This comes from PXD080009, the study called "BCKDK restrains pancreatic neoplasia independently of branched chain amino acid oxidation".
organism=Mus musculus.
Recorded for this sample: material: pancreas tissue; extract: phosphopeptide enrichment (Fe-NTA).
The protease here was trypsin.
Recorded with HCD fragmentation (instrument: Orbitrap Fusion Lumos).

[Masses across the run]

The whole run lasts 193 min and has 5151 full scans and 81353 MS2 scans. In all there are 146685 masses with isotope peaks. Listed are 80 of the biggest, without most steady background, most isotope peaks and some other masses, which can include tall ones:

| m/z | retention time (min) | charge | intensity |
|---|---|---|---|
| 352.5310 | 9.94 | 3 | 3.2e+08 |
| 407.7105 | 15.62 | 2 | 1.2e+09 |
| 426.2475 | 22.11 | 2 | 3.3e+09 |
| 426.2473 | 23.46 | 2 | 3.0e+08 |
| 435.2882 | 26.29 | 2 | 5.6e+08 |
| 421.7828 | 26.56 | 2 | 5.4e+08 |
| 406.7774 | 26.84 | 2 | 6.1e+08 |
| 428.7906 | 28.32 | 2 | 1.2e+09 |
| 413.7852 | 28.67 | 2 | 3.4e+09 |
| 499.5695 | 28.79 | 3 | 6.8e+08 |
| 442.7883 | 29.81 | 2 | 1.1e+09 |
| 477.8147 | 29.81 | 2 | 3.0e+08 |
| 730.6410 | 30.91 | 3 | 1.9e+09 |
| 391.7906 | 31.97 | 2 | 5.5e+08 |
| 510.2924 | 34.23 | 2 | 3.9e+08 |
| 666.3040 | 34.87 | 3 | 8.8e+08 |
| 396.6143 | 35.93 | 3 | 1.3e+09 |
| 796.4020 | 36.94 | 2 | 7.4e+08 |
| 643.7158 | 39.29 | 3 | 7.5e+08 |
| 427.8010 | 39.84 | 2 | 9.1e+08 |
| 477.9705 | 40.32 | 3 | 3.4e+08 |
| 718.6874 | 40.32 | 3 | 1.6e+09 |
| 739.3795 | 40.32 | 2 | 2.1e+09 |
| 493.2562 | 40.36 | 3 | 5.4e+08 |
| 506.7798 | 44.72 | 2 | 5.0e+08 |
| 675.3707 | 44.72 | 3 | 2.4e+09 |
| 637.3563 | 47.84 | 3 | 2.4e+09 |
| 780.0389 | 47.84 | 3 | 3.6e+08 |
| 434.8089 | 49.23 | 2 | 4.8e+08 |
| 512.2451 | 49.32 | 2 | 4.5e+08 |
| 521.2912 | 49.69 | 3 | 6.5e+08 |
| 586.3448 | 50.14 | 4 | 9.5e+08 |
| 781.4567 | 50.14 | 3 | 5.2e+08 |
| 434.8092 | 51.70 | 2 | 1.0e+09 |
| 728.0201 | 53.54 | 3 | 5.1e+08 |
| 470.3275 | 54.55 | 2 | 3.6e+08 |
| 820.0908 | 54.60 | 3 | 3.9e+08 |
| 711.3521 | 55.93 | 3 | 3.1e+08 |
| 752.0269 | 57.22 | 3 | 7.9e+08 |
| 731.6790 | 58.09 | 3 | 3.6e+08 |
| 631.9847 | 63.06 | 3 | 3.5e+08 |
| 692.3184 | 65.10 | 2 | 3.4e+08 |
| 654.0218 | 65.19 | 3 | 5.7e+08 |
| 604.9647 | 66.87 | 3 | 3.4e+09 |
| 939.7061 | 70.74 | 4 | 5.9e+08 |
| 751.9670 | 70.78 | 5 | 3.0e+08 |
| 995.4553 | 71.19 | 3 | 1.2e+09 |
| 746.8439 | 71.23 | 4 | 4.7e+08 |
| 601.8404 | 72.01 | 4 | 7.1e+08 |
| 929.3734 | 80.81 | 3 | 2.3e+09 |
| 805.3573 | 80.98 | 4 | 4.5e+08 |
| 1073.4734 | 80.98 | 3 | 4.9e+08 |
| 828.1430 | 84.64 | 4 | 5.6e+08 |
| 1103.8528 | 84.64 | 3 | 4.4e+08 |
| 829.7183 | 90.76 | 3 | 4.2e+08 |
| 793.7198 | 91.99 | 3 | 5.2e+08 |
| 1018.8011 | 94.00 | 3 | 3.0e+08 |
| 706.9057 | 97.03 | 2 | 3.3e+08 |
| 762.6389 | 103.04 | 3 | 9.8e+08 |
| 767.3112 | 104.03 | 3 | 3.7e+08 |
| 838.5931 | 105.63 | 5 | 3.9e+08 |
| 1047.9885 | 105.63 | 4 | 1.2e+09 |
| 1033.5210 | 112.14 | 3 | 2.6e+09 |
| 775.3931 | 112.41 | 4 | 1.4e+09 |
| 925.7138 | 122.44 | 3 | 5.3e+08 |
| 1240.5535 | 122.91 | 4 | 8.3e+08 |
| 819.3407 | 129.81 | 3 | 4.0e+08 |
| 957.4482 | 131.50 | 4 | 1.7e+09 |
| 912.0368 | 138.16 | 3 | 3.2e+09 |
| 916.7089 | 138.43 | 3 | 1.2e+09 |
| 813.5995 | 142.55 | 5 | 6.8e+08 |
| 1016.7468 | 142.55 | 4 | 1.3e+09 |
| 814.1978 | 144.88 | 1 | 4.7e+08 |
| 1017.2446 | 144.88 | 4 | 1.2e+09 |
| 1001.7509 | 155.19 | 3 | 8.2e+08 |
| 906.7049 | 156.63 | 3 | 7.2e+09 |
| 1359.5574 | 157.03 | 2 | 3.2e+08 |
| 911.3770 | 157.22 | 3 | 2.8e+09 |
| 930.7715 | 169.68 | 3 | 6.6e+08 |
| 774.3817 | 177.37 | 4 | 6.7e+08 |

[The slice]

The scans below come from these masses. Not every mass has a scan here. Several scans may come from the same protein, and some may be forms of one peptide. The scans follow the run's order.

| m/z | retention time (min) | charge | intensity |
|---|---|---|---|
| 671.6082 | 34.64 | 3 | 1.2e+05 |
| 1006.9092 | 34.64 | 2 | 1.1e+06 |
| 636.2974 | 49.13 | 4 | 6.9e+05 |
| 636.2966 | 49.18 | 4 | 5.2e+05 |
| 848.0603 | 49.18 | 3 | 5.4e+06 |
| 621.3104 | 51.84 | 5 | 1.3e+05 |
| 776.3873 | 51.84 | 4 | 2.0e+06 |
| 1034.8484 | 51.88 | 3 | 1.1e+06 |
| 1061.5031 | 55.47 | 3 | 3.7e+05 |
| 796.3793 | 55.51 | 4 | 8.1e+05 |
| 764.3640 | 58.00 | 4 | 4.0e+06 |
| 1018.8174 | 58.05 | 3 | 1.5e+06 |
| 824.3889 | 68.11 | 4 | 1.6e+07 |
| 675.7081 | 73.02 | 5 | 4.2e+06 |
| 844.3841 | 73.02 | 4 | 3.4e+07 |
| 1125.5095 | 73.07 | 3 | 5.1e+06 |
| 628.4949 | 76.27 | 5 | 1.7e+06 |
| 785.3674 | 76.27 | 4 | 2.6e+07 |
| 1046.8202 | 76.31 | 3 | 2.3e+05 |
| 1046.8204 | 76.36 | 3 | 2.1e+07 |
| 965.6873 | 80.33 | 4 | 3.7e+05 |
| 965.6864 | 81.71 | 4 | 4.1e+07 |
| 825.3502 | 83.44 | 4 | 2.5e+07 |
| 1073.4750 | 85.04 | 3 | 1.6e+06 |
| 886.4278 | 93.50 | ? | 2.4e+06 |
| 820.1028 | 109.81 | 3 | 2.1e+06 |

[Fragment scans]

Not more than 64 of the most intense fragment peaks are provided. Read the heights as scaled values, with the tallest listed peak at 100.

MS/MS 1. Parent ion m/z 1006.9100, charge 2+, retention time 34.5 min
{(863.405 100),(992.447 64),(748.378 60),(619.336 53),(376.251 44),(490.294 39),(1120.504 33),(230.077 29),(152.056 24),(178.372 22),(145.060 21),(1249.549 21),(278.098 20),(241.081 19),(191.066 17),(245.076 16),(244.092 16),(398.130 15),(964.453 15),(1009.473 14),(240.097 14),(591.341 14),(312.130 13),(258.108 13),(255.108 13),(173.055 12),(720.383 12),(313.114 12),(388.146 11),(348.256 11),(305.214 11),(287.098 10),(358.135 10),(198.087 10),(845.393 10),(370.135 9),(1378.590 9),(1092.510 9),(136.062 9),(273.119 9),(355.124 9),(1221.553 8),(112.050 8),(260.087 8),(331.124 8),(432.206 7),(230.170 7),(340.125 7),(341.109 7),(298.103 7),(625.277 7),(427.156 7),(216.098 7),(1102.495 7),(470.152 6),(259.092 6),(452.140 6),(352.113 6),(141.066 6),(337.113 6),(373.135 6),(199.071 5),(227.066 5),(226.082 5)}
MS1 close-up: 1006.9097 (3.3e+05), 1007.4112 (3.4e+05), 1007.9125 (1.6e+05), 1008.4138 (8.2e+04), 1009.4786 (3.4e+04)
Proposed peptide: [+304.2071]-ANEEDEQEEGGDGASGD
Posterior probability: 99%
From: 28 kDa heat- and acid-stable phosphoprotein (Pdap1, Q3UHX2)
Ion assignments:
- y2, 191.07
- y3, 278.10
- b1, 376.25
- b2, 490.29
- b3, 619.34
- b4, 748.38
- b5, 863.41
- b6, 992.45
- b7, 1120.50
- b8, 1249.55
- b9, 1378.59
- y2-18, 173.06
- y3-18, 260.09
- y4-18, 331.12
- y5-18, 388.15
- b5-18, 845.39
- b7-18, 1102.50
- a1, 348.26
- a3, 591.34
- a4, 720.38
- a6, 964.45
- a7, 1092.51
- a8, 1221.55
- int. SG, 145.06
- int. GAS-18, 198.09
- int. GAS, 216.10
- int. NE-18, 226.08
- int. ED-18, 227.07
- int. GGD, 230.08
- int. EQ-18, 240.10
- int. EE-18, 241.08
- int. NE, 244.09
- int. ED, 245.08
- int. EQ, 258.11
- int. EE, 259.09
- int. GASG, 273.12
- int. GGDG, 287.10
- int. NEE-18, 355.12
- int. NEE, 373.14
- cleaved tag, 305.21

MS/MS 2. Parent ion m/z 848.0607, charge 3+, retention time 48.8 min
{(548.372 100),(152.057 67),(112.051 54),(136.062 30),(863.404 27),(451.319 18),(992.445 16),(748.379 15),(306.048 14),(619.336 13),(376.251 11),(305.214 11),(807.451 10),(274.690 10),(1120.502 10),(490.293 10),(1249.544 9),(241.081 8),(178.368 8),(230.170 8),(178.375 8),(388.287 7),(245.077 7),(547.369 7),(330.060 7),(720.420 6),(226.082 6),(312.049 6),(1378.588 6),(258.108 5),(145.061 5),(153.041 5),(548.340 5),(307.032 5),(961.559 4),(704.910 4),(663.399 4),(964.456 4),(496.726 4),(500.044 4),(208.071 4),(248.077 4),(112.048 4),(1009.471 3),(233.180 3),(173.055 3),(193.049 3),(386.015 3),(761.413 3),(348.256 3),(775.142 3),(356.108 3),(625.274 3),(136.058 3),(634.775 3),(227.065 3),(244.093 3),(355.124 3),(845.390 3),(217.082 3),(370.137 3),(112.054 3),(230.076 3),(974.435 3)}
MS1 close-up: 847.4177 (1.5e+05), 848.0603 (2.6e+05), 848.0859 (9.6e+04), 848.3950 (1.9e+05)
Against scan 1, the neutral mass is about 529.35 Da heavier. Shared peaks include that scan's b2, b3, b4, b5, b6, b7, b8 and b9. Shifted by that mass: scan 1's y2 to 720.42 (y4 here), y3 to 807.45 (y5 here).
Proposed peptide: [+304.2071]-ANEEDEQEEGGDGASGDPK[+304.2071]
Posterior probability: 99%
From: 28 kDa heat- and acid-stable phosphoprotein (Pdap1, Q3UHX2)
Ion assignments:
- y1, 451.32
- y2, 548.37
- y2^2+, 274.69
- y3, 663.40
- y4, 720.42
- y5, 807.45
- b1, 376.25
- b2, 490.29
- b3, 619.34
- b4, 748.38
- b5, 863.40
- b6, 992.45
- b7, 1120.50
- b8, 1249.54
- b9, 1378.59
- b5-18, 845.39
- b6-18, 974.44
- a1, 348.26
- a6, 964.46
- int. SG, 145.06
- int. GD, 173.06
- int. ED-28, 217.08
- int. NE-18, 226.08
- int. ED-18, 227.07
- int. GGD, 230.08
- int. NE, 244.09
- int. ED, 245.08
- int. EQ, 258.11
- cleaved tag, 305.21

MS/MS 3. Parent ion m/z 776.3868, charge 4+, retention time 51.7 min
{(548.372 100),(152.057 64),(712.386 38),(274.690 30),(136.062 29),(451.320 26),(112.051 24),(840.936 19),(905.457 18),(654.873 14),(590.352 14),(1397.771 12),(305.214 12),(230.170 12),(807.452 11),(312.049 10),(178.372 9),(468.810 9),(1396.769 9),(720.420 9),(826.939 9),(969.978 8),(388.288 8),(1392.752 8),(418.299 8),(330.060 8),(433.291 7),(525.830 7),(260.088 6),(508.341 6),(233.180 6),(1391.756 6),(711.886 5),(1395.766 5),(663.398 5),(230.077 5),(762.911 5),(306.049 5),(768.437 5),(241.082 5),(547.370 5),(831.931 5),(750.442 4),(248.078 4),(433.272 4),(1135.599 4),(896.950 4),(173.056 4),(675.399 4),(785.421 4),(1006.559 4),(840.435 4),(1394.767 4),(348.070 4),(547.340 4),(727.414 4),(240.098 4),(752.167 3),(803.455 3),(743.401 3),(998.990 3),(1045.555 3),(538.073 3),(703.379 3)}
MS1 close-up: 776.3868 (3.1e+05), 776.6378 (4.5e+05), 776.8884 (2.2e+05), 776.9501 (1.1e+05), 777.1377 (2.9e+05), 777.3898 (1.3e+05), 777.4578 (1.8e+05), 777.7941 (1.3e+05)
Against scan 2, this peptide measures about 560.36 Da heavier. Shared peaks include scan 2's y1, y2, y2^2+, y3, y4 and y5.
Proposed peptide: [+304.2071]-QK[+304.2071]ANEEDEQEEGGDGASGDPK[+304.2071]
Posterior probability: 99%
From: 28 kDa heat- and acid-stable phosphoprotein (Pdap1, Q3UHX2)
Ion assignments:
- y1, 451.32
- y2, 548.37
- y2^2+, 274.69
- y3, 663.40
- y4, 720.42
- y5, 807.45
- b1, 433.27
- b2^2+, 433.29
- b3^2+, 468.81
- b4^2+, 525.83
- b5^2+, 590.35
- b6^2+, 654.87
- b7^2+, 712.39
- b9^2+, 840.94
- b10^2+, 905.46
- b11^2+, 969.98
- b7-18^2+, 703.38
- b9-18^2+, 831.93
- b10-17^2+, 896.95
- int. GD, 173.06
- int. GGD, 230.08
- int. SGD, 260.09
- cleaved tag, 305.21
Further peaks fit a co-eluting peptide: [+304.2071]-IEGAQNQGK[+304.2071], charge 2, m/z 776.95; its peaks: y2 508.34, b2 547.34, b4 675.40, y4 750.44, b5 803.46, y7 1006.56, b7 1045.56, y8 1135.60

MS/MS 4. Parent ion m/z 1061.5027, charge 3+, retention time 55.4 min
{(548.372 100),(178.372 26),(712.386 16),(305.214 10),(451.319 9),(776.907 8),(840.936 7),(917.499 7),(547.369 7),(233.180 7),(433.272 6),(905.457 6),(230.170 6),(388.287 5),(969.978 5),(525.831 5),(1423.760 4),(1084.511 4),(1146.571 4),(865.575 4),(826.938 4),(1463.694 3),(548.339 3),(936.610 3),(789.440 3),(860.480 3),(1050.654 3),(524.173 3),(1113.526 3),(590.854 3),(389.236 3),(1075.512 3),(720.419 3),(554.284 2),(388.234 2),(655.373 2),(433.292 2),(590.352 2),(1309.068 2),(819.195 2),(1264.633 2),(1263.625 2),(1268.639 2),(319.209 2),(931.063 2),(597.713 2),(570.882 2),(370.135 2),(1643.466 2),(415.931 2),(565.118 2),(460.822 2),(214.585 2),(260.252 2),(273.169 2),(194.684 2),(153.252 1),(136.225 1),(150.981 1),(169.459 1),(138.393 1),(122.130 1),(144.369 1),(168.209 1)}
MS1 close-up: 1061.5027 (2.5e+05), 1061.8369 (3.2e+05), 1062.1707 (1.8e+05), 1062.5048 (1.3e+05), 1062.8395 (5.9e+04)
Relative to scan 3, the neutral mass is about 79.97 Da heavier. Shared peaks include that scan's b5^2+, b7^2+, b9^2+, b10^2+, b11^2+, y1, y2 and y4.
Proposed peptide: [+304.2071]-QK[+304.2071]ANEEDEQEEGGDGAS[+79.9663]GDPK[+304.2071]
Posterior probability: 99%
From: 28 kDa heat- and acid-stable phosphoprotein (Pdap1, Q3UHX2)
Ion assignments:
- y1, 451.32
- y2, 548.37
- y4, 720.42
- b1, 433.27
- b2, 865.58
- b2^2+, 433.29
- b3, 936.61
- b4, 1050.65
- b4^2+, 525.83
- b5^2+, 590.35
- b7, 1423.76
- b7^2+, 712.39
- b8^2+, 776.91
- b9^2+, 840.94
- b10^2+, 905.46
- b11^2+, 969.98
- b14^2+, 1084.51
- y5-98, 789.44
- y6-98, 860.48
- y7-98, 917.50
- y10-98, 1146.57
- b14-18^2+, 1075.51
- b19-18^2+, 1309.07
- cleaved tag, 305.21
- b5^2+ 13C, 590.85

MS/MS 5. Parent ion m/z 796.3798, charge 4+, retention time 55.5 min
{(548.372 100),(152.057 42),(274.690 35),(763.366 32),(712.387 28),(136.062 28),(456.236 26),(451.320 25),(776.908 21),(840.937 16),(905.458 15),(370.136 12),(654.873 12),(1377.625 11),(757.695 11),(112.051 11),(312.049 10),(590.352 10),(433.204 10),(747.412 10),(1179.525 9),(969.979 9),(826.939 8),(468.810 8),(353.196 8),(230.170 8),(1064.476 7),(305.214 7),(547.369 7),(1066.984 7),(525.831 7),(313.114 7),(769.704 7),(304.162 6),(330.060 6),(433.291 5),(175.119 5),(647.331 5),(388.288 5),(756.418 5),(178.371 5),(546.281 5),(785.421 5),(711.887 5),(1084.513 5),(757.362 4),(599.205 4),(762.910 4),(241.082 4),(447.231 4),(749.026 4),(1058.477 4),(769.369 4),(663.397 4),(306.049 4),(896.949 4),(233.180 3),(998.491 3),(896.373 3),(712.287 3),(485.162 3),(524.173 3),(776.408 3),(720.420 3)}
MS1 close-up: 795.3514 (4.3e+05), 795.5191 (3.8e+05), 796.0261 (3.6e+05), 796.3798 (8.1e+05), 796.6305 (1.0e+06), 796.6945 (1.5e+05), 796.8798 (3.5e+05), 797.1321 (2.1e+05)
The same neutral mass as scan 4, at another charge and at about the same time. The peaks in common include that scan's b8^2+, b9^2+, b10^2+, b11^2+, b14^2+, y1, y2 and y4.
Proposed peptide: [+304.2071]-QK[+304.2071]ANEEDEQEEGGDGAS[+79.9663]GDPK[+304.2071]
Posterior probability: 99%
From: 28 kDa heat- and acid-stable phosphoprotein (Pdap1, Q3UHX2)
Ion assignments:
- y1, 451.32
- y2, 548.37
- y2^2+, 274.69
- y3, 663.40
- y4, 720.42
- b2^2+, 433.29
- b3^2+, 468.81
- b4^2+, 525.83
- b5^2+, 590.35
- b6^2+, 654.87
- b7^2+, 712.39
- b8^2+, 776.91
- b9^2+, 840.94
- b10^2+, 905.46
- b11^2+, 969.98
- b12^2+, 998.49
- b14^2+, 1084.51
- b10-17^2+, 896.95
- cleaved tag, 305.21

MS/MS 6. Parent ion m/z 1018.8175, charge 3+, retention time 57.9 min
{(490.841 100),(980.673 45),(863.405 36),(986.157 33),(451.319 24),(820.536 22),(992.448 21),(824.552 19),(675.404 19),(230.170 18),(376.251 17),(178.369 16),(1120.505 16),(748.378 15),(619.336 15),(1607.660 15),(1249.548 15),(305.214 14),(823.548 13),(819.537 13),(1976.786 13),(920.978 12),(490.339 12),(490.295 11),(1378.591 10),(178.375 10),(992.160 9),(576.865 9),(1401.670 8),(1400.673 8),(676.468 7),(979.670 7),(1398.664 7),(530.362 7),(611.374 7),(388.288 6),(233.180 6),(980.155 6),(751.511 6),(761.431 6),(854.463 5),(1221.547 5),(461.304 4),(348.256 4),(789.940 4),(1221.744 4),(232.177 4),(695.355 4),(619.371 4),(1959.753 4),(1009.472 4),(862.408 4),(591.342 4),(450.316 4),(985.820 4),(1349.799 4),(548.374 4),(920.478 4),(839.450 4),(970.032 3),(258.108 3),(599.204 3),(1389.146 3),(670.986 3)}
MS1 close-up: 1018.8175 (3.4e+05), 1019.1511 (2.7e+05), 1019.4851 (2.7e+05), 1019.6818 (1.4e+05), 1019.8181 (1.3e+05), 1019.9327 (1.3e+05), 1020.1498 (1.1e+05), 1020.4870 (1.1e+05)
Compared with scan 2, the neutral mass is about 512.27 Da heavier. Shared peaks include that scan's b3, b4, b5, b6, b7, b8, b9 and y1.
Proposed peptide: [+304.2071]-ANEEDEQEEGGDGAS[+79.9663]GDPK[+304.2071]K[+304.2071]
Posterior probability: 99%
From: 28 kDa heat- and acid-stable phosphoprotein (Pdap1, Q3UHX2)
Ion assignments:
- y1, 451.32
- y3, 980.67
- y3^2+, 490.84
- y5^2+, 576.87
- b1, 376.25
- b2, 490.30
- b3, 619.34
- b4, 748.38
- b5, 863.41
- b6, 992.45
- b7, 1120.51
- b8, 1249.55
- b9, 1378.59
- b12, 1607.66
- b16, 1959.75
- y6-98, 1221.74
- y6-98^2+, 611.37
- y8-98, 1349.80
- y8-98^2+, 675.40
- y10-98^2+, 761.43
- y11-98^2+, 789.94
- y12-98^2+, 854.46
- b17-98, 1976.79
- a1, 348.26
- a3, 591.34
- a8, 1221.55
- precursor-98^3+, 986.16
- int. EQ, 258.11
- int. PK[+304.2071], 530.36
- cleaved tag, 305.21

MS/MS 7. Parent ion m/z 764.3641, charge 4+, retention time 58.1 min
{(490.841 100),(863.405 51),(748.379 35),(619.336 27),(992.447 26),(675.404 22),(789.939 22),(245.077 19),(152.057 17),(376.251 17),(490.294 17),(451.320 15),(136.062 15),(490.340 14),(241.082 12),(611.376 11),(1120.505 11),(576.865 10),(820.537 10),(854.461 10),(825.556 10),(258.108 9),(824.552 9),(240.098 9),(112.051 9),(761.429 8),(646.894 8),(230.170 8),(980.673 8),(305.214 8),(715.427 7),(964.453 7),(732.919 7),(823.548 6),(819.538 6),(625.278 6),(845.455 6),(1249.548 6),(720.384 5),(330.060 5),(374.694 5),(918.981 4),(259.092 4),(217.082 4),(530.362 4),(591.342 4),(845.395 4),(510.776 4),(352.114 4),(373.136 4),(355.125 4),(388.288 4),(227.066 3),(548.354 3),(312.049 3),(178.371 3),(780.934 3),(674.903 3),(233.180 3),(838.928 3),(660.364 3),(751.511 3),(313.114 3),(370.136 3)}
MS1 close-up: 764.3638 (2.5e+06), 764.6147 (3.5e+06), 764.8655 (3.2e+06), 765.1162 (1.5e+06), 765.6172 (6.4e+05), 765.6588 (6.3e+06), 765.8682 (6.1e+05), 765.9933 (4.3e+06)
The same neutral mass as scan 6, at another charge and at about the same time. Shared peaks include scan 6's b5, b6, b7, b8, y1, y3, y3^2+ and y5^2+.
Proposed peptide: [+304.2071]-ANEEDEQEEGGDGAS[+79.9663]GDPK[+304.2071]K[+304.2071]
Posterior probability: 99%
From: 28 kDa heat- and acid-stable phosphoprotein (Pdap1, Q3UHX2)
Ion assignments:
- y1, 451.32
- y3, 980.67
- y3^2+, 490.84
- y4^2+, 548.35
- y5^2+, 576.87
- y6^2+, 660.36
- y11^2+, 838.93
- b1, 376.25
- b2, 490.29
- b3, 619.34
- b4, 748.38
- b5, 863.41
- b6, 992.45
- b7, 1120.51
- b8, 1249.55
- y6-98^2+, 611.38
- y7-98^2+, 646.89
- y8-98^2+, 675.40
- y9-98^2+, 732.92
- y10-98^2+, 761.43
- y11-98^2+, 789.94
- y12-98^2+, 854.46
- y13-98^2+, 918.98
- b5-18, 845.40
- a3, 591.34
- a4, 720.38
- a6, 964.45
- int. ED-28, 217.08
- int. ED-18, 227.07
- int. EQ-18, 240.10
- int. EE-18, 241.08
- int. ED, 245.08
- int. EQ, 258.11
- int. EE, 259.09
- int. NEE-18, 355.13
- int. NEE, 373.14
- int. PK[+304.2071], 530.36
- cleaved tag, 305.21

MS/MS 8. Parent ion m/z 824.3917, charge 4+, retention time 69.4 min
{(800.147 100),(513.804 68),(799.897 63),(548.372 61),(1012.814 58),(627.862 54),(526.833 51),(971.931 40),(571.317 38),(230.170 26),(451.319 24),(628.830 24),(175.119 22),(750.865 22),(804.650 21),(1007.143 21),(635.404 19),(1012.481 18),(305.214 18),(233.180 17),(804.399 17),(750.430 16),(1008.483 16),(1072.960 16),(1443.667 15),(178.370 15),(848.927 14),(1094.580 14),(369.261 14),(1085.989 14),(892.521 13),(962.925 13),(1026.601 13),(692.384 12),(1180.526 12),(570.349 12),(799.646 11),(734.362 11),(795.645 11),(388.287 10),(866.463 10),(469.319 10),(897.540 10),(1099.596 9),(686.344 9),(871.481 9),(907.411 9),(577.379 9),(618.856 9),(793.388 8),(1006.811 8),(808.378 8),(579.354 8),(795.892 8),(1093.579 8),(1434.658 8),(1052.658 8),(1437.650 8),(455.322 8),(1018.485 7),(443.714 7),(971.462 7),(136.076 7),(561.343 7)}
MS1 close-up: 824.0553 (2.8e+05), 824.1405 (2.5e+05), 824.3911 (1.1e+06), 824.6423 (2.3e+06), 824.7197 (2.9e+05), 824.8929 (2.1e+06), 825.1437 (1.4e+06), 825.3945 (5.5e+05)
Proposed peptide: [+304.2071]-K[+304.2071]SLDSDES[+79.9663]EDEDDDYQQK[+304.2071]R
Posterior probability: 99%
From: 28 kDa heat- and acid-stable phosphoprotein (Pdap1, Q3UHX2)
Ion assignments:
- y1, 175.12
- y5, 1026.60
- y5^2+, 513.80
- y6^2+, 571.32
- y7^2+, 628.83
- y8^2+, 686.34
- y9^2+, 750.87
- y10^2+, 808.38
- b1^2+, 369.26
- b3^2+, 469.32
- b4, 1052.66
- b4^2+, 526.83
- b5^2+, 570.35
- b6^2+, 627.86
- b7^2+, 692.38
- y12-98^2+, 907.41
- y13-98^2+, 971.93
- y15-98^2+, 1072.96
- b5-18^2+, 561.34
- b6-18^2+, 618.86
- b10-98^2+, 848.93
- b14-98^2+, 1085.99
- precursor-98^4+, 799.90
- Y immonium, 136.08
- cleaved tag, 305.21
- precursor-98^4+ 13C, 800.15

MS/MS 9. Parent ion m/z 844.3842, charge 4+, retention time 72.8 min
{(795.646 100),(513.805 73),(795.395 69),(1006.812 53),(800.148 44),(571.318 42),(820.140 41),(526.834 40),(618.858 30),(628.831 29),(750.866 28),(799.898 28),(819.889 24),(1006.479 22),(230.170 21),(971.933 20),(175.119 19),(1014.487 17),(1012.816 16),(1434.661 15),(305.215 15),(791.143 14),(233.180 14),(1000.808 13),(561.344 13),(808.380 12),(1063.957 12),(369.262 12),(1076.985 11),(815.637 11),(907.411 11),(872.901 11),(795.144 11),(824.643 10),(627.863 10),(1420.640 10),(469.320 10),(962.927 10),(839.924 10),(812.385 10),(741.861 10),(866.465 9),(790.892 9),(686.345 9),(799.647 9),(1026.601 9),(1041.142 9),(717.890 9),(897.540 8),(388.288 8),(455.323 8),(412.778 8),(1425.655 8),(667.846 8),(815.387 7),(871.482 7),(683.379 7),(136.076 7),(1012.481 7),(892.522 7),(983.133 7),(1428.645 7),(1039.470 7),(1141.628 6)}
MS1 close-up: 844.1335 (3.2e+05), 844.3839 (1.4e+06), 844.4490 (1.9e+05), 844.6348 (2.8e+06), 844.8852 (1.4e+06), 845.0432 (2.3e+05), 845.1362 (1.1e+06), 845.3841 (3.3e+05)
Compared with scan 8, this peptide measures about 79.97 Da heavier. Shared peaks include that scan's y1, y5, y5^2+, y6^2+, y7^2+, y8^2+, y9^2+ and y10^2+. Shifted by that mass, divided by the ion's charge: that scan's b6^2+ to 667.85.
Proposed peptide: [+304.2071]-K[+304.2071]SLDS[+79.9663]DES[+79.9663]EDEDDDYQQK[+304.2071]R
Posterior probability: 99%
From: 28 kDa heat- and acid-stable phosphoprotein (Pdap1, Q3UHX2)
Ion assignments:
- y1, 175.12
- y5, 1026.60
- y5^2+, 513.81
- y6, 1141.63
- y6^2+, 571.32
- y7^2+, 628.83
- y8^2+, 686.35
- y9^2+, 750.87
- y10^2+, 808.38
- y11^2+, 872.90
- b1^2+, 369.26
- b2^2+, 412.78
- b3^2+, 469.32
- b4^2+, 526.83
- b6^2+, 667.85
- y9-18^2+, 741.86
- y12-98^2+, 907.41
- y13-98^2+, 971.93
- b5-98^2+, 561.34
- b6-98^2+, 618.86
- b7-98^2+, 683.38
- precursor-98^4+, 819.89
- Y immonium, 136.08
- cleaved tag, 305.22
- precursor-98^4+ 13C, 820.14

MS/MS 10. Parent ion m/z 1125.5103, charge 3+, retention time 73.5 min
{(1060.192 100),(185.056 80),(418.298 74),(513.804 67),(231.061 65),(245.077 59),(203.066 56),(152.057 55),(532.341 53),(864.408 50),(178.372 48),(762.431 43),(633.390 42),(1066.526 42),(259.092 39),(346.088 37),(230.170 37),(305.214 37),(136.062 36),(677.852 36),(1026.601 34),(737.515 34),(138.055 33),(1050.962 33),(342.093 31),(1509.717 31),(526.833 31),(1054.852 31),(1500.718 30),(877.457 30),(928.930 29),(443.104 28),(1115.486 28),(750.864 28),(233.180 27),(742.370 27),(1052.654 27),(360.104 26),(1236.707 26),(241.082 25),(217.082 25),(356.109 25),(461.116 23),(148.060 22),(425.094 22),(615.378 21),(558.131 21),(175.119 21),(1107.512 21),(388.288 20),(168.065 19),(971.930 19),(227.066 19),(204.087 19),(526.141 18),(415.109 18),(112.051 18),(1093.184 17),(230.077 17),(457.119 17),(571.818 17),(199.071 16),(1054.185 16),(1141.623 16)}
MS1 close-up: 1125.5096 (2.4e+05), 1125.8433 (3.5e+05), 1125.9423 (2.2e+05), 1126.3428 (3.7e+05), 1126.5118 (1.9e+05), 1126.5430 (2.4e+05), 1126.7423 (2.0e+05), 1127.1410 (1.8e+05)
The same neutral mass as scan 9, at another charge. The peaks in common include that scan's b4^2+, y1, y5, y5^2+, y6 and y9^2+.
Proposed peptide: [+304.2071]-K[+304.2071]SLDS[+79.9663]DES[+79.9663]EDEDDDYQQK[+304.2071]R
Posterior probability: 90%
From: 28 kDa heat- and acid-stable phosphoprotein (Pdap1, Q3UHX2)
Ion assignments:
- y1, 175.12
- y5, 1026.60
- y5^2+, 513.80
- y6, 1141.62
- y9, 1500.72
- y9^2+, 750.86
- b1, 737.52
- b4, 1052.65
- b4^2+, 526.83
- y13-98^2+, 971.93
- b6-98, 1236.71
- cleaved tag, 305.21

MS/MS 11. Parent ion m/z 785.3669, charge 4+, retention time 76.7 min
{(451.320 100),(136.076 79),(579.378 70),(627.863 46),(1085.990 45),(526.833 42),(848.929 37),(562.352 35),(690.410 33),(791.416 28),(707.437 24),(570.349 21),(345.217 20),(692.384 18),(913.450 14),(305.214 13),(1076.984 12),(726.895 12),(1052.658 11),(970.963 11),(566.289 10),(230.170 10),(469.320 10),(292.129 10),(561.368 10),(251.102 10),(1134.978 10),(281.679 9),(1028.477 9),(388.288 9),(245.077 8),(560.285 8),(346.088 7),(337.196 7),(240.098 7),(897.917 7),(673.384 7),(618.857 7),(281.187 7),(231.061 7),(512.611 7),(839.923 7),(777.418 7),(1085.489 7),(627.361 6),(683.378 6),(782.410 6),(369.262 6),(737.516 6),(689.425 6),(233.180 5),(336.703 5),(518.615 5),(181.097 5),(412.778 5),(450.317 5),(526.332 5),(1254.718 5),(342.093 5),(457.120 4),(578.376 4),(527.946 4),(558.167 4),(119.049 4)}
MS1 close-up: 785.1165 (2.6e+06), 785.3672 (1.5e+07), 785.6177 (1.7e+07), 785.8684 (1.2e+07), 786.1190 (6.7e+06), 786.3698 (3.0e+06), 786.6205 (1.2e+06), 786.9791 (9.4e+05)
Relative to scan 8, this peptide measures about 156.10 Da lighter. Recurring here: that scan's b1^2+, b3^2+, b4, b4^2+, b5^2+, b6^2+ and b7^2+.
Proposed peptide: [+304.2071]-K[+304.2071]SLDSDES[+79.9663]EDEDDDYQQK[+304.2071]
Posterior probability: 99%
From: 28 kDa heat- and acid-stable phosphoprotein (Pdap1, Q3UHX2)
Ion assignments:
- y1, 451.32
- y2, 579.38
- y3, 707.44
- b1, 737.52
- b1^2+, 369.26
- b2^2+, 412.78
- b3^2+, 469.32
- b4, 1052.66
- b4^2+, 526.83
- b5^2+, 570.35
- b6, 1254.72
- b6^2+, 627.86
- b7^2+, 692.38
- b10^2+, 897.92
- b14^2+, 1134.98
- y2-18, 561.37
- y2-17, 562.35
- y2-17^2+, 281.68
- y3-18, 689.43
- y3-17, 690.41
- b6-18^2+, 618.86
- b7-18^2+, 683.38
- b8-98^2+, 726.90
- b9-98^2+, 791.42
- b10-98^2+, 848.93
- b11-98^2+, 913.45
- b12-98^2+, 970.96
- b13-98^2+, 1028.48
- b14-98^2+, 1085.99
- int. DD, 231.06
- int. DE, 245.08
- int. YQ, 292.13
- int. DDD, 346.09
- Y immonium, 136.08
- cleaved tag, 305.21

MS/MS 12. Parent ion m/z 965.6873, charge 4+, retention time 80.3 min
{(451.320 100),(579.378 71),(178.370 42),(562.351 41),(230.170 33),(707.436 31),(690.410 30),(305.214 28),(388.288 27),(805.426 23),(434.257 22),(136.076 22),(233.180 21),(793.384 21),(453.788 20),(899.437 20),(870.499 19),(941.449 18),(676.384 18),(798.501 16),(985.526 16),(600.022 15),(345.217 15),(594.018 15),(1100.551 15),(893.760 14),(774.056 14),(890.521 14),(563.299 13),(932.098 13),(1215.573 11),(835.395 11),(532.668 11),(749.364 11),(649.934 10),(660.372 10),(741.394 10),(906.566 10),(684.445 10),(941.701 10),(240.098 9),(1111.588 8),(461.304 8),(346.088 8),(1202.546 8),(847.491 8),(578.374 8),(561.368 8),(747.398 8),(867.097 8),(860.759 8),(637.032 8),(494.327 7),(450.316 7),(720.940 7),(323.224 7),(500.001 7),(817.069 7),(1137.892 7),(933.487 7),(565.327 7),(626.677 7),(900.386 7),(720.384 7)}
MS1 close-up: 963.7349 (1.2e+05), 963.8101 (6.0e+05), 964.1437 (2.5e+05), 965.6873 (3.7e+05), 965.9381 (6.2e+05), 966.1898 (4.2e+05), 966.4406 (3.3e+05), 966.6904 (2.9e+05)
Against scan 11, the neutral mass is about 721.28 Da heavier. Shared peaks include that scan's y1, y2 and y3.
Proposed peptide: [+304.2071]-EK[+304.2071]K[+304.2071]S[+79.9663]LDS[+79.9663]DES[+79.9663]EDEDDDYQQK[+304.2071]
Posterior probability: 98%
From: 28 kDa heat- and acid-stable phosphoprotein (Pdap1, Q3UHX2)
Ion assignments:
- y1, 451.32
- y2, 579.38
- y3, 707.44
- y4, 870.50
- y5, 985.53
- y6, 1100.55
- y7, 1215.57
- b1, 434.26
- b3^2+, 649.93
- b6^2+, 847.49
- b6^3+, 565.33
- y2-18, 561.37
- y2-17, 562.35
- y3-17, 690.41
- b4-98^2+, 684.45
- b6-98^2+, 798.50
- int. DDD, 346.09
- Y immonium, 136.08
- cleaved tag, 305.21

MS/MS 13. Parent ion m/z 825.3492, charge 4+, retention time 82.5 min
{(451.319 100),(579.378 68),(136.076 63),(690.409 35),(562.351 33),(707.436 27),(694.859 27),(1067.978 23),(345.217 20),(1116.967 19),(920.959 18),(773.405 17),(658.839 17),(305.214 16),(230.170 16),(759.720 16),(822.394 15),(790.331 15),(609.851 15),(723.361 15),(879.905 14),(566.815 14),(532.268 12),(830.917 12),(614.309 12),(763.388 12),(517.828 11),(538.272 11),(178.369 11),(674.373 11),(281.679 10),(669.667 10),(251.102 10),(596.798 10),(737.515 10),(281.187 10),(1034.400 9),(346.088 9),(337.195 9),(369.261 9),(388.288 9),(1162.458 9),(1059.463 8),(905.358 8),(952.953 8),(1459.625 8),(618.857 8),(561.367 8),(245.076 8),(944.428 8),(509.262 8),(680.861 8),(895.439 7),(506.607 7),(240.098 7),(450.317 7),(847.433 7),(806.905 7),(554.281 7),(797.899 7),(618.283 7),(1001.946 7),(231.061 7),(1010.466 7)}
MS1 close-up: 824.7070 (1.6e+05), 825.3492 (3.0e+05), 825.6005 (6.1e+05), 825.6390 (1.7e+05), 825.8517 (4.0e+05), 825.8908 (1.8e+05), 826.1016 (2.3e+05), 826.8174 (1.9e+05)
Compared with scan 11, the neutral mass is about 159.93 Da heavier. The peaks in common include that scan's b1, b1^2+, y1, y2 and y3.
Proposed peptide: [+304.2071]-K[+304.2071]S[+79.9663]LDS[+79.9663]DES[+79.9663]EDEDDDYQQK[+304.2071]
Posterior probability: 50%
Close rivals: [+304.2071]-K[+304.2071]S[+79.9663]LDS[+79.9663]DESEDEDDDY[+79.9663]QQK[+304.2071] (35%)
The site of the modification is ambiguous.
From: 28 kDa heat- and acid-stable phosphoprotein (Pdap1, Q3UHX2)
Ion assignments (top candidate):
- y1, 451.32
- y2, 579.38
- y3, 707.44
- b1, 737.52
- b1^2+, 369.26
- b4^2+, 566.82
- y2-18, 561.37
- y2-17, 562.35
- y2-17^2+, 281.68
- y3-17, 690.41
- b4-98^2+, 517.83
- b6-98^2+, 658.84
- b7-98^2+, 723.36
- int. DD, 231.06
- int. DE, 245.08
- int. DDD, 346.09
- Y immonium, 136.08
- cleaved tag, 305.21

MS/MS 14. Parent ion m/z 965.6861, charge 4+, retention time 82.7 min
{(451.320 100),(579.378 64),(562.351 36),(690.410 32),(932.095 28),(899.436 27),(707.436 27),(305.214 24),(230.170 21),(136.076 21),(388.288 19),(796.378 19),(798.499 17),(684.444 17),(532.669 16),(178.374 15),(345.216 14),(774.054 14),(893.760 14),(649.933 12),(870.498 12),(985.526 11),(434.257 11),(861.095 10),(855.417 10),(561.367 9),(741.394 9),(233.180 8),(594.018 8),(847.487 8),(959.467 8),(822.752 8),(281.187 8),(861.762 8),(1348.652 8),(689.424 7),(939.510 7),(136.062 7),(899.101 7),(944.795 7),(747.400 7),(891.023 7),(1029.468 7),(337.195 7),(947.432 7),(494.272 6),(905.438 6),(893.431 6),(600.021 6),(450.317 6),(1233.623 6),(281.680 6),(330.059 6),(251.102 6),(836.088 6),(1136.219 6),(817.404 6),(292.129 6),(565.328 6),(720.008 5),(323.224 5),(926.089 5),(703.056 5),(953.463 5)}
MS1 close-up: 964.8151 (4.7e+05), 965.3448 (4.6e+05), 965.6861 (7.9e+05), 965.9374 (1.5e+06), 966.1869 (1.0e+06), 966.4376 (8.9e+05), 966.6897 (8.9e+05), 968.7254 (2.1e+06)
Same precursor as scan 12, but 2 min later. The peaks in common include that scan's b3^2+, b6^2+, b6^3+, y1, y2, y3, y4 and y5.
Proposed peptide: [+304.2071]-EK[+304.2071]K[+304.2071]S[+79.9663]LDS[+79.9663]DES[+79.9663]EDEDDDYQQK[+304.2071]
Posterior probability: 98%
From: 28 kDa heat- and acid-stable phosphoprotein (Pdap1, Q3UHX2)
Ion assignments:
- y1, 451.32
- y2, 579.38
- y3, 707.44
- y4, 870.50
- y5, 985.53
- b1, 434.26
- b3^2+, 649.93
- b6^2+, 847.49
- b6^3+, 565.33
- y2-18, 561.37
- y2-17, 562.35
- y2-17^2+, 281.68
- y3-18, 689.42
- y3-17, 690.41
- b4-98^2+, 684.44
- b6-98^2+, 798.50
- b8-98^2+, 939.51
- int. YQ, 292.13
- Y immonium, 136.08
- cleaved tag, 305.21

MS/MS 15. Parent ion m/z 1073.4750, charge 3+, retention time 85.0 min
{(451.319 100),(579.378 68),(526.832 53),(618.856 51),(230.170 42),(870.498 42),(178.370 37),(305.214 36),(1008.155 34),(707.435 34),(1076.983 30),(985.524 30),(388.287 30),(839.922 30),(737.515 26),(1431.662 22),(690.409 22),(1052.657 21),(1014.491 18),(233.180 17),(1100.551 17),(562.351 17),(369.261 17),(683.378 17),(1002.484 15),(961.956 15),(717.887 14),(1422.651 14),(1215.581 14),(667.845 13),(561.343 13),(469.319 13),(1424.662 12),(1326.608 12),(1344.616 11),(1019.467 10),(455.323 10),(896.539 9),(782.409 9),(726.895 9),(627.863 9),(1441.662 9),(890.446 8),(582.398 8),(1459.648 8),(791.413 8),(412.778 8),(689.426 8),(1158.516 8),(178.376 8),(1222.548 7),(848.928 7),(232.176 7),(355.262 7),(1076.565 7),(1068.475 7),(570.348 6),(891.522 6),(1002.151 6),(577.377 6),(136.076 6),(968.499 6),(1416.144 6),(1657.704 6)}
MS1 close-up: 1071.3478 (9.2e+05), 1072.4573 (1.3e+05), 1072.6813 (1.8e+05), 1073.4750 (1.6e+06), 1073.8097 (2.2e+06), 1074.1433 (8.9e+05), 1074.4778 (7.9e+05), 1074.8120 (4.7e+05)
Relative to scan 11, the neutral mass is about 79.96 Da heavier. Shared peaks include that scan's b1^2+, b2^2+, b3^2+, b4, b4^2+, y1, y2 and y3. Moved by the same mass, divided by the ion's charge: scan 11's b6^2+ to 667.85.
Proposed peptide: [+304.2071]-K[+304.2071]SLDS[+79.9663]DES[+79.9663]EDEDDDYQQK[+304.2071]
Posterior probability: 99%
From: 28 kDa heat- and acid-stable phosphoprotein (Pdap1, Q3UHX2)
Ion assignments:
- y1, 451.32
- y2, 579.38
- y3, 707.44
- y4, 870.50
- y5, 985.52
- y6, 1100.55
- y7, 1215.58
- y8, 1344.62
- y9, 1459.65
- b1, 737.52
- b1^2+, 369.26
- b2^2+, 412.78
- b3^2+, 469.32
- b4, 1052.66
- b4^2+, 526.83
- b6^2+, 667.85
- y2-17, 562.35
- y3-18, 689.43
- y3-17, 690.41
- y5-17, 968.50
- y8-18, 1326.61
- y11-98, 1657.70
- b5-98^2+, 561.34
- b6-98^2+, 618.86
- b7-98^2+, 683.38
- Y immonium, 136.08
- cleaved tag, 305.21

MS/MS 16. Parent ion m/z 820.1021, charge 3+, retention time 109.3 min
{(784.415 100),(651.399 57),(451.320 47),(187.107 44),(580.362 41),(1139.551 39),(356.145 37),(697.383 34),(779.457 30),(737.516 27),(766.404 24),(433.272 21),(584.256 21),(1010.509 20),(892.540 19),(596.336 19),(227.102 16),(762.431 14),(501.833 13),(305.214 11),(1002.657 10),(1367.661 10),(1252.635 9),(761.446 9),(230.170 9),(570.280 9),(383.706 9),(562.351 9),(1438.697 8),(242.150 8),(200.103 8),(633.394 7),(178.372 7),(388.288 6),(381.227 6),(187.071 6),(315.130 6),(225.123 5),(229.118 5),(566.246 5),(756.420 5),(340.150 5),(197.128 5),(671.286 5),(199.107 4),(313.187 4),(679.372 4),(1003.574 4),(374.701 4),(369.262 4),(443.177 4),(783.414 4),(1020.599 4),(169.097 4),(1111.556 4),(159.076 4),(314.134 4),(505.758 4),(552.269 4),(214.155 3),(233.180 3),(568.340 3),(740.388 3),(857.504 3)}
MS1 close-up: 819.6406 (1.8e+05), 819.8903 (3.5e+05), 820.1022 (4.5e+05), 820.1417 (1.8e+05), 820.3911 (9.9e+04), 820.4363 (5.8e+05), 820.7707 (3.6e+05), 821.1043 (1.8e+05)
Proposed peptide: [+304.2071]-QYTSPEEIDAQLQAEK[+304.2071]
Posterior probability: 99%
From: 28 kDa heat- and acid-stable phosphoprotein (Pdap1, Q3UHX2)
Ion assignments:
- y1, 451.32
- y2, 580.36
- y3, 651.40
- y4, 779.46
- y5, 892.54
- y6, 1020.60
- b1, 433.27
- b2, 596.34
- b3, 697.38
- b4, 784.42
- b6, 1010.51
- b7, 1139.55
- b8, 1252.64
- b9, 1367.66
- b10, 1438.70
- y2-18, 562.35
- y3-18, 633.39
- y4-18, 761.45
- y4-17, 762.43
- y4-18^2+, 381.23
- y6-17, 1003.57
- b3-18, 679.37
- b4-18, 766.40
- a2, 568.34
- a4, 756.42
- a7, 1111.56
- int. DA-28, 159.08
- int. DA, 187.07
- int. PE-28, 199.11
- int. AQ, 200.10
- int. QL-28, 214.16
- int. PE, 227.10
- int. ID, 229.12
- int. QL, 242.15
- int. AQL, 313.19
- int. SPE, 314.13
- int. DAQ, 315.13
- int. PEE, 356.15
- int. SPEE, 443.18
- int. PEEID, 584.26
- cleaved tag, 305.21

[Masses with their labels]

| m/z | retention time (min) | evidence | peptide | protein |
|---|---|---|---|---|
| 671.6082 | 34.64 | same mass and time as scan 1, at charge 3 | [+304.2071]-ANEEDEQEEGGDGASGD | Pdap1 |
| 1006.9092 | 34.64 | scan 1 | [+304.2071]-ANEEDEQEEGGDGASGD | Pdap1 |
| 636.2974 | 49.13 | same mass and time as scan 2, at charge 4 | [+304.2071]-ANEEDEQEEGGDGASGDPK[+304.2071] | Pdap1 |
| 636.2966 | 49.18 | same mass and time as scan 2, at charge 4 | [+304.2071]-ANEEDEQEEGGDGASGDPK[+304.2071] | Pdap1 |
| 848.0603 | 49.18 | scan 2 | [+304.2071]-ANEEDEQEEGGDGASGDPK[+304.2071] | Pdap1 |
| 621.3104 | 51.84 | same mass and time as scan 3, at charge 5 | [+304.2071]-QK[+304.2071]ANEEDEQEEGGDGASGDPK[+304.2071] | Pdap1 |
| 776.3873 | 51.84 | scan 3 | [+304.2071]-QK[+304.2071]ANEEDEQEEGGDGASGDPK[+304.2071] | Pdap1 |
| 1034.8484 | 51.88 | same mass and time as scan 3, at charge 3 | [+304.2071]-QK[+304.2071]ANEEDEQEEGGDGASGDPK[+304.2071] | Pdap1 |
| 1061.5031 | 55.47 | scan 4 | [+304.2071]-QK[+304.2071]ANEEDEQEEGGDGAS[+79.9663]GDPK[+304.2071] | Pdap1 |
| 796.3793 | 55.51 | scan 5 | [+304.2071]-QK[+304.2071]ANEEDEQEEGGDGAS[+79.9663]GDPK[+304.2071] | Pdap1 |
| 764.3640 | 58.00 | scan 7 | [+304.2071]-ANEEDEQEEGGDGAS[+79.9663]GDPK[+304.2071]K[+304.2071] | Pdap1 |
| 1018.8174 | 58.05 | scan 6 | [+304.2071]-ANEEDEQEEGGDGAS[+79.9663]GDPK[+304.2071]K[+304.2071] | Pdap1 |
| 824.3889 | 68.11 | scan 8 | [+304.2071]-K[+304.2071]SLDSDES[+79.9663]EDEDDDYQQK[+304.2071]R | Pdap1 |
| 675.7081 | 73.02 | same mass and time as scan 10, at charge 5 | [+304.2071]-K[+304.2071]SLDS[+79.9663]DES[+79.9663]EDEDDDYQQK[+304.2071]R | Pdap1 |
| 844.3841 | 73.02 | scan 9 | [+304.2071]-K[+304.2071]SLDS[+79.9663]DES[+79.9663]EDEDDDYQQK[+304.2071]R | Pdap1 |
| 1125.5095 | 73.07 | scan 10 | [+304.2071]-K[+304.2071]SLDS[+79.9663]DES[+79.9663]EDEDDDYQQK[+304.2071]R | Pdap1 |
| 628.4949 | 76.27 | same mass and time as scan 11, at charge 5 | [+304.2071]-K[+304.2071]SLDSDES[+79.9663]EDEDDDYQQK[+304.2071] | Pdap1 |
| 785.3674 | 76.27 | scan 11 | [+304.2071]-K[+304.2071]SLDSDES[+79.9663]EDEDDDYQQK[+304.2071] | Pdap1 |
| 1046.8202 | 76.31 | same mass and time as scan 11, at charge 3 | [+304.2071]-K[+304.2071]SLDSDES[+79.9663]EDEDDDYQQK[+304.2071] | Pdap1 |
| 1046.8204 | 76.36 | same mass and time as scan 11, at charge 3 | [+304.2071]-K[+304.2071]SLDSDES[+79.9663]EDEDDDYQQK[+304.2071] | Pdap1 |
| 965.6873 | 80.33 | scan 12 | [+304.2071]-EK[+304.2071]K[+304.2071]S[+79.9663]LDS[+79.9663]DES[+79.9663]EDEDDDYQQK[+304.2071] | Pdap1 |
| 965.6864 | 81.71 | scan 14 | [+304.2071]-EK[+304.2071]K[+304.2071]S[+79.9663]LDS[+79.9663]DES[+79.9663]EDEDDDYQQK[+304.2071] | Pdap1 |
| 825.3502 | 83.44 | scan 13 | [+304.2071]-K[+304.2071]S[+79.9663]LDS[+79.9663]DES[+79.9663]EDEDDDYQQK[+304.2071] (site uncertain) | Pdap1 |
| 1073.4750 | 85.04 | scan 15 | [+304.2071]-K[+304.2071]SLDS[+79.9663]DES[+79.9663]EDEDDDYQQK[+304.2071] | Pdap1 |
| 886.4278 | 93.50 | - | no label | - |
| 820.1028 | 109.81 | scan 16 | [+304.2071]-QYTSPEEIDAQLQAEK[+304.2071] | Pdap1 |

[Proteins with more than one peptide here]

- Scans 1, 2, 3, 4, 5, 6, 7, 8, 9, 10, 11, 12, 13, 14, 15 and 16: 8 peptides of 28 kDa heat- and acid-stable phosphoprotein (Pdap1, Q3UHX2). These scans cover residues 16-74 of its 181 residues.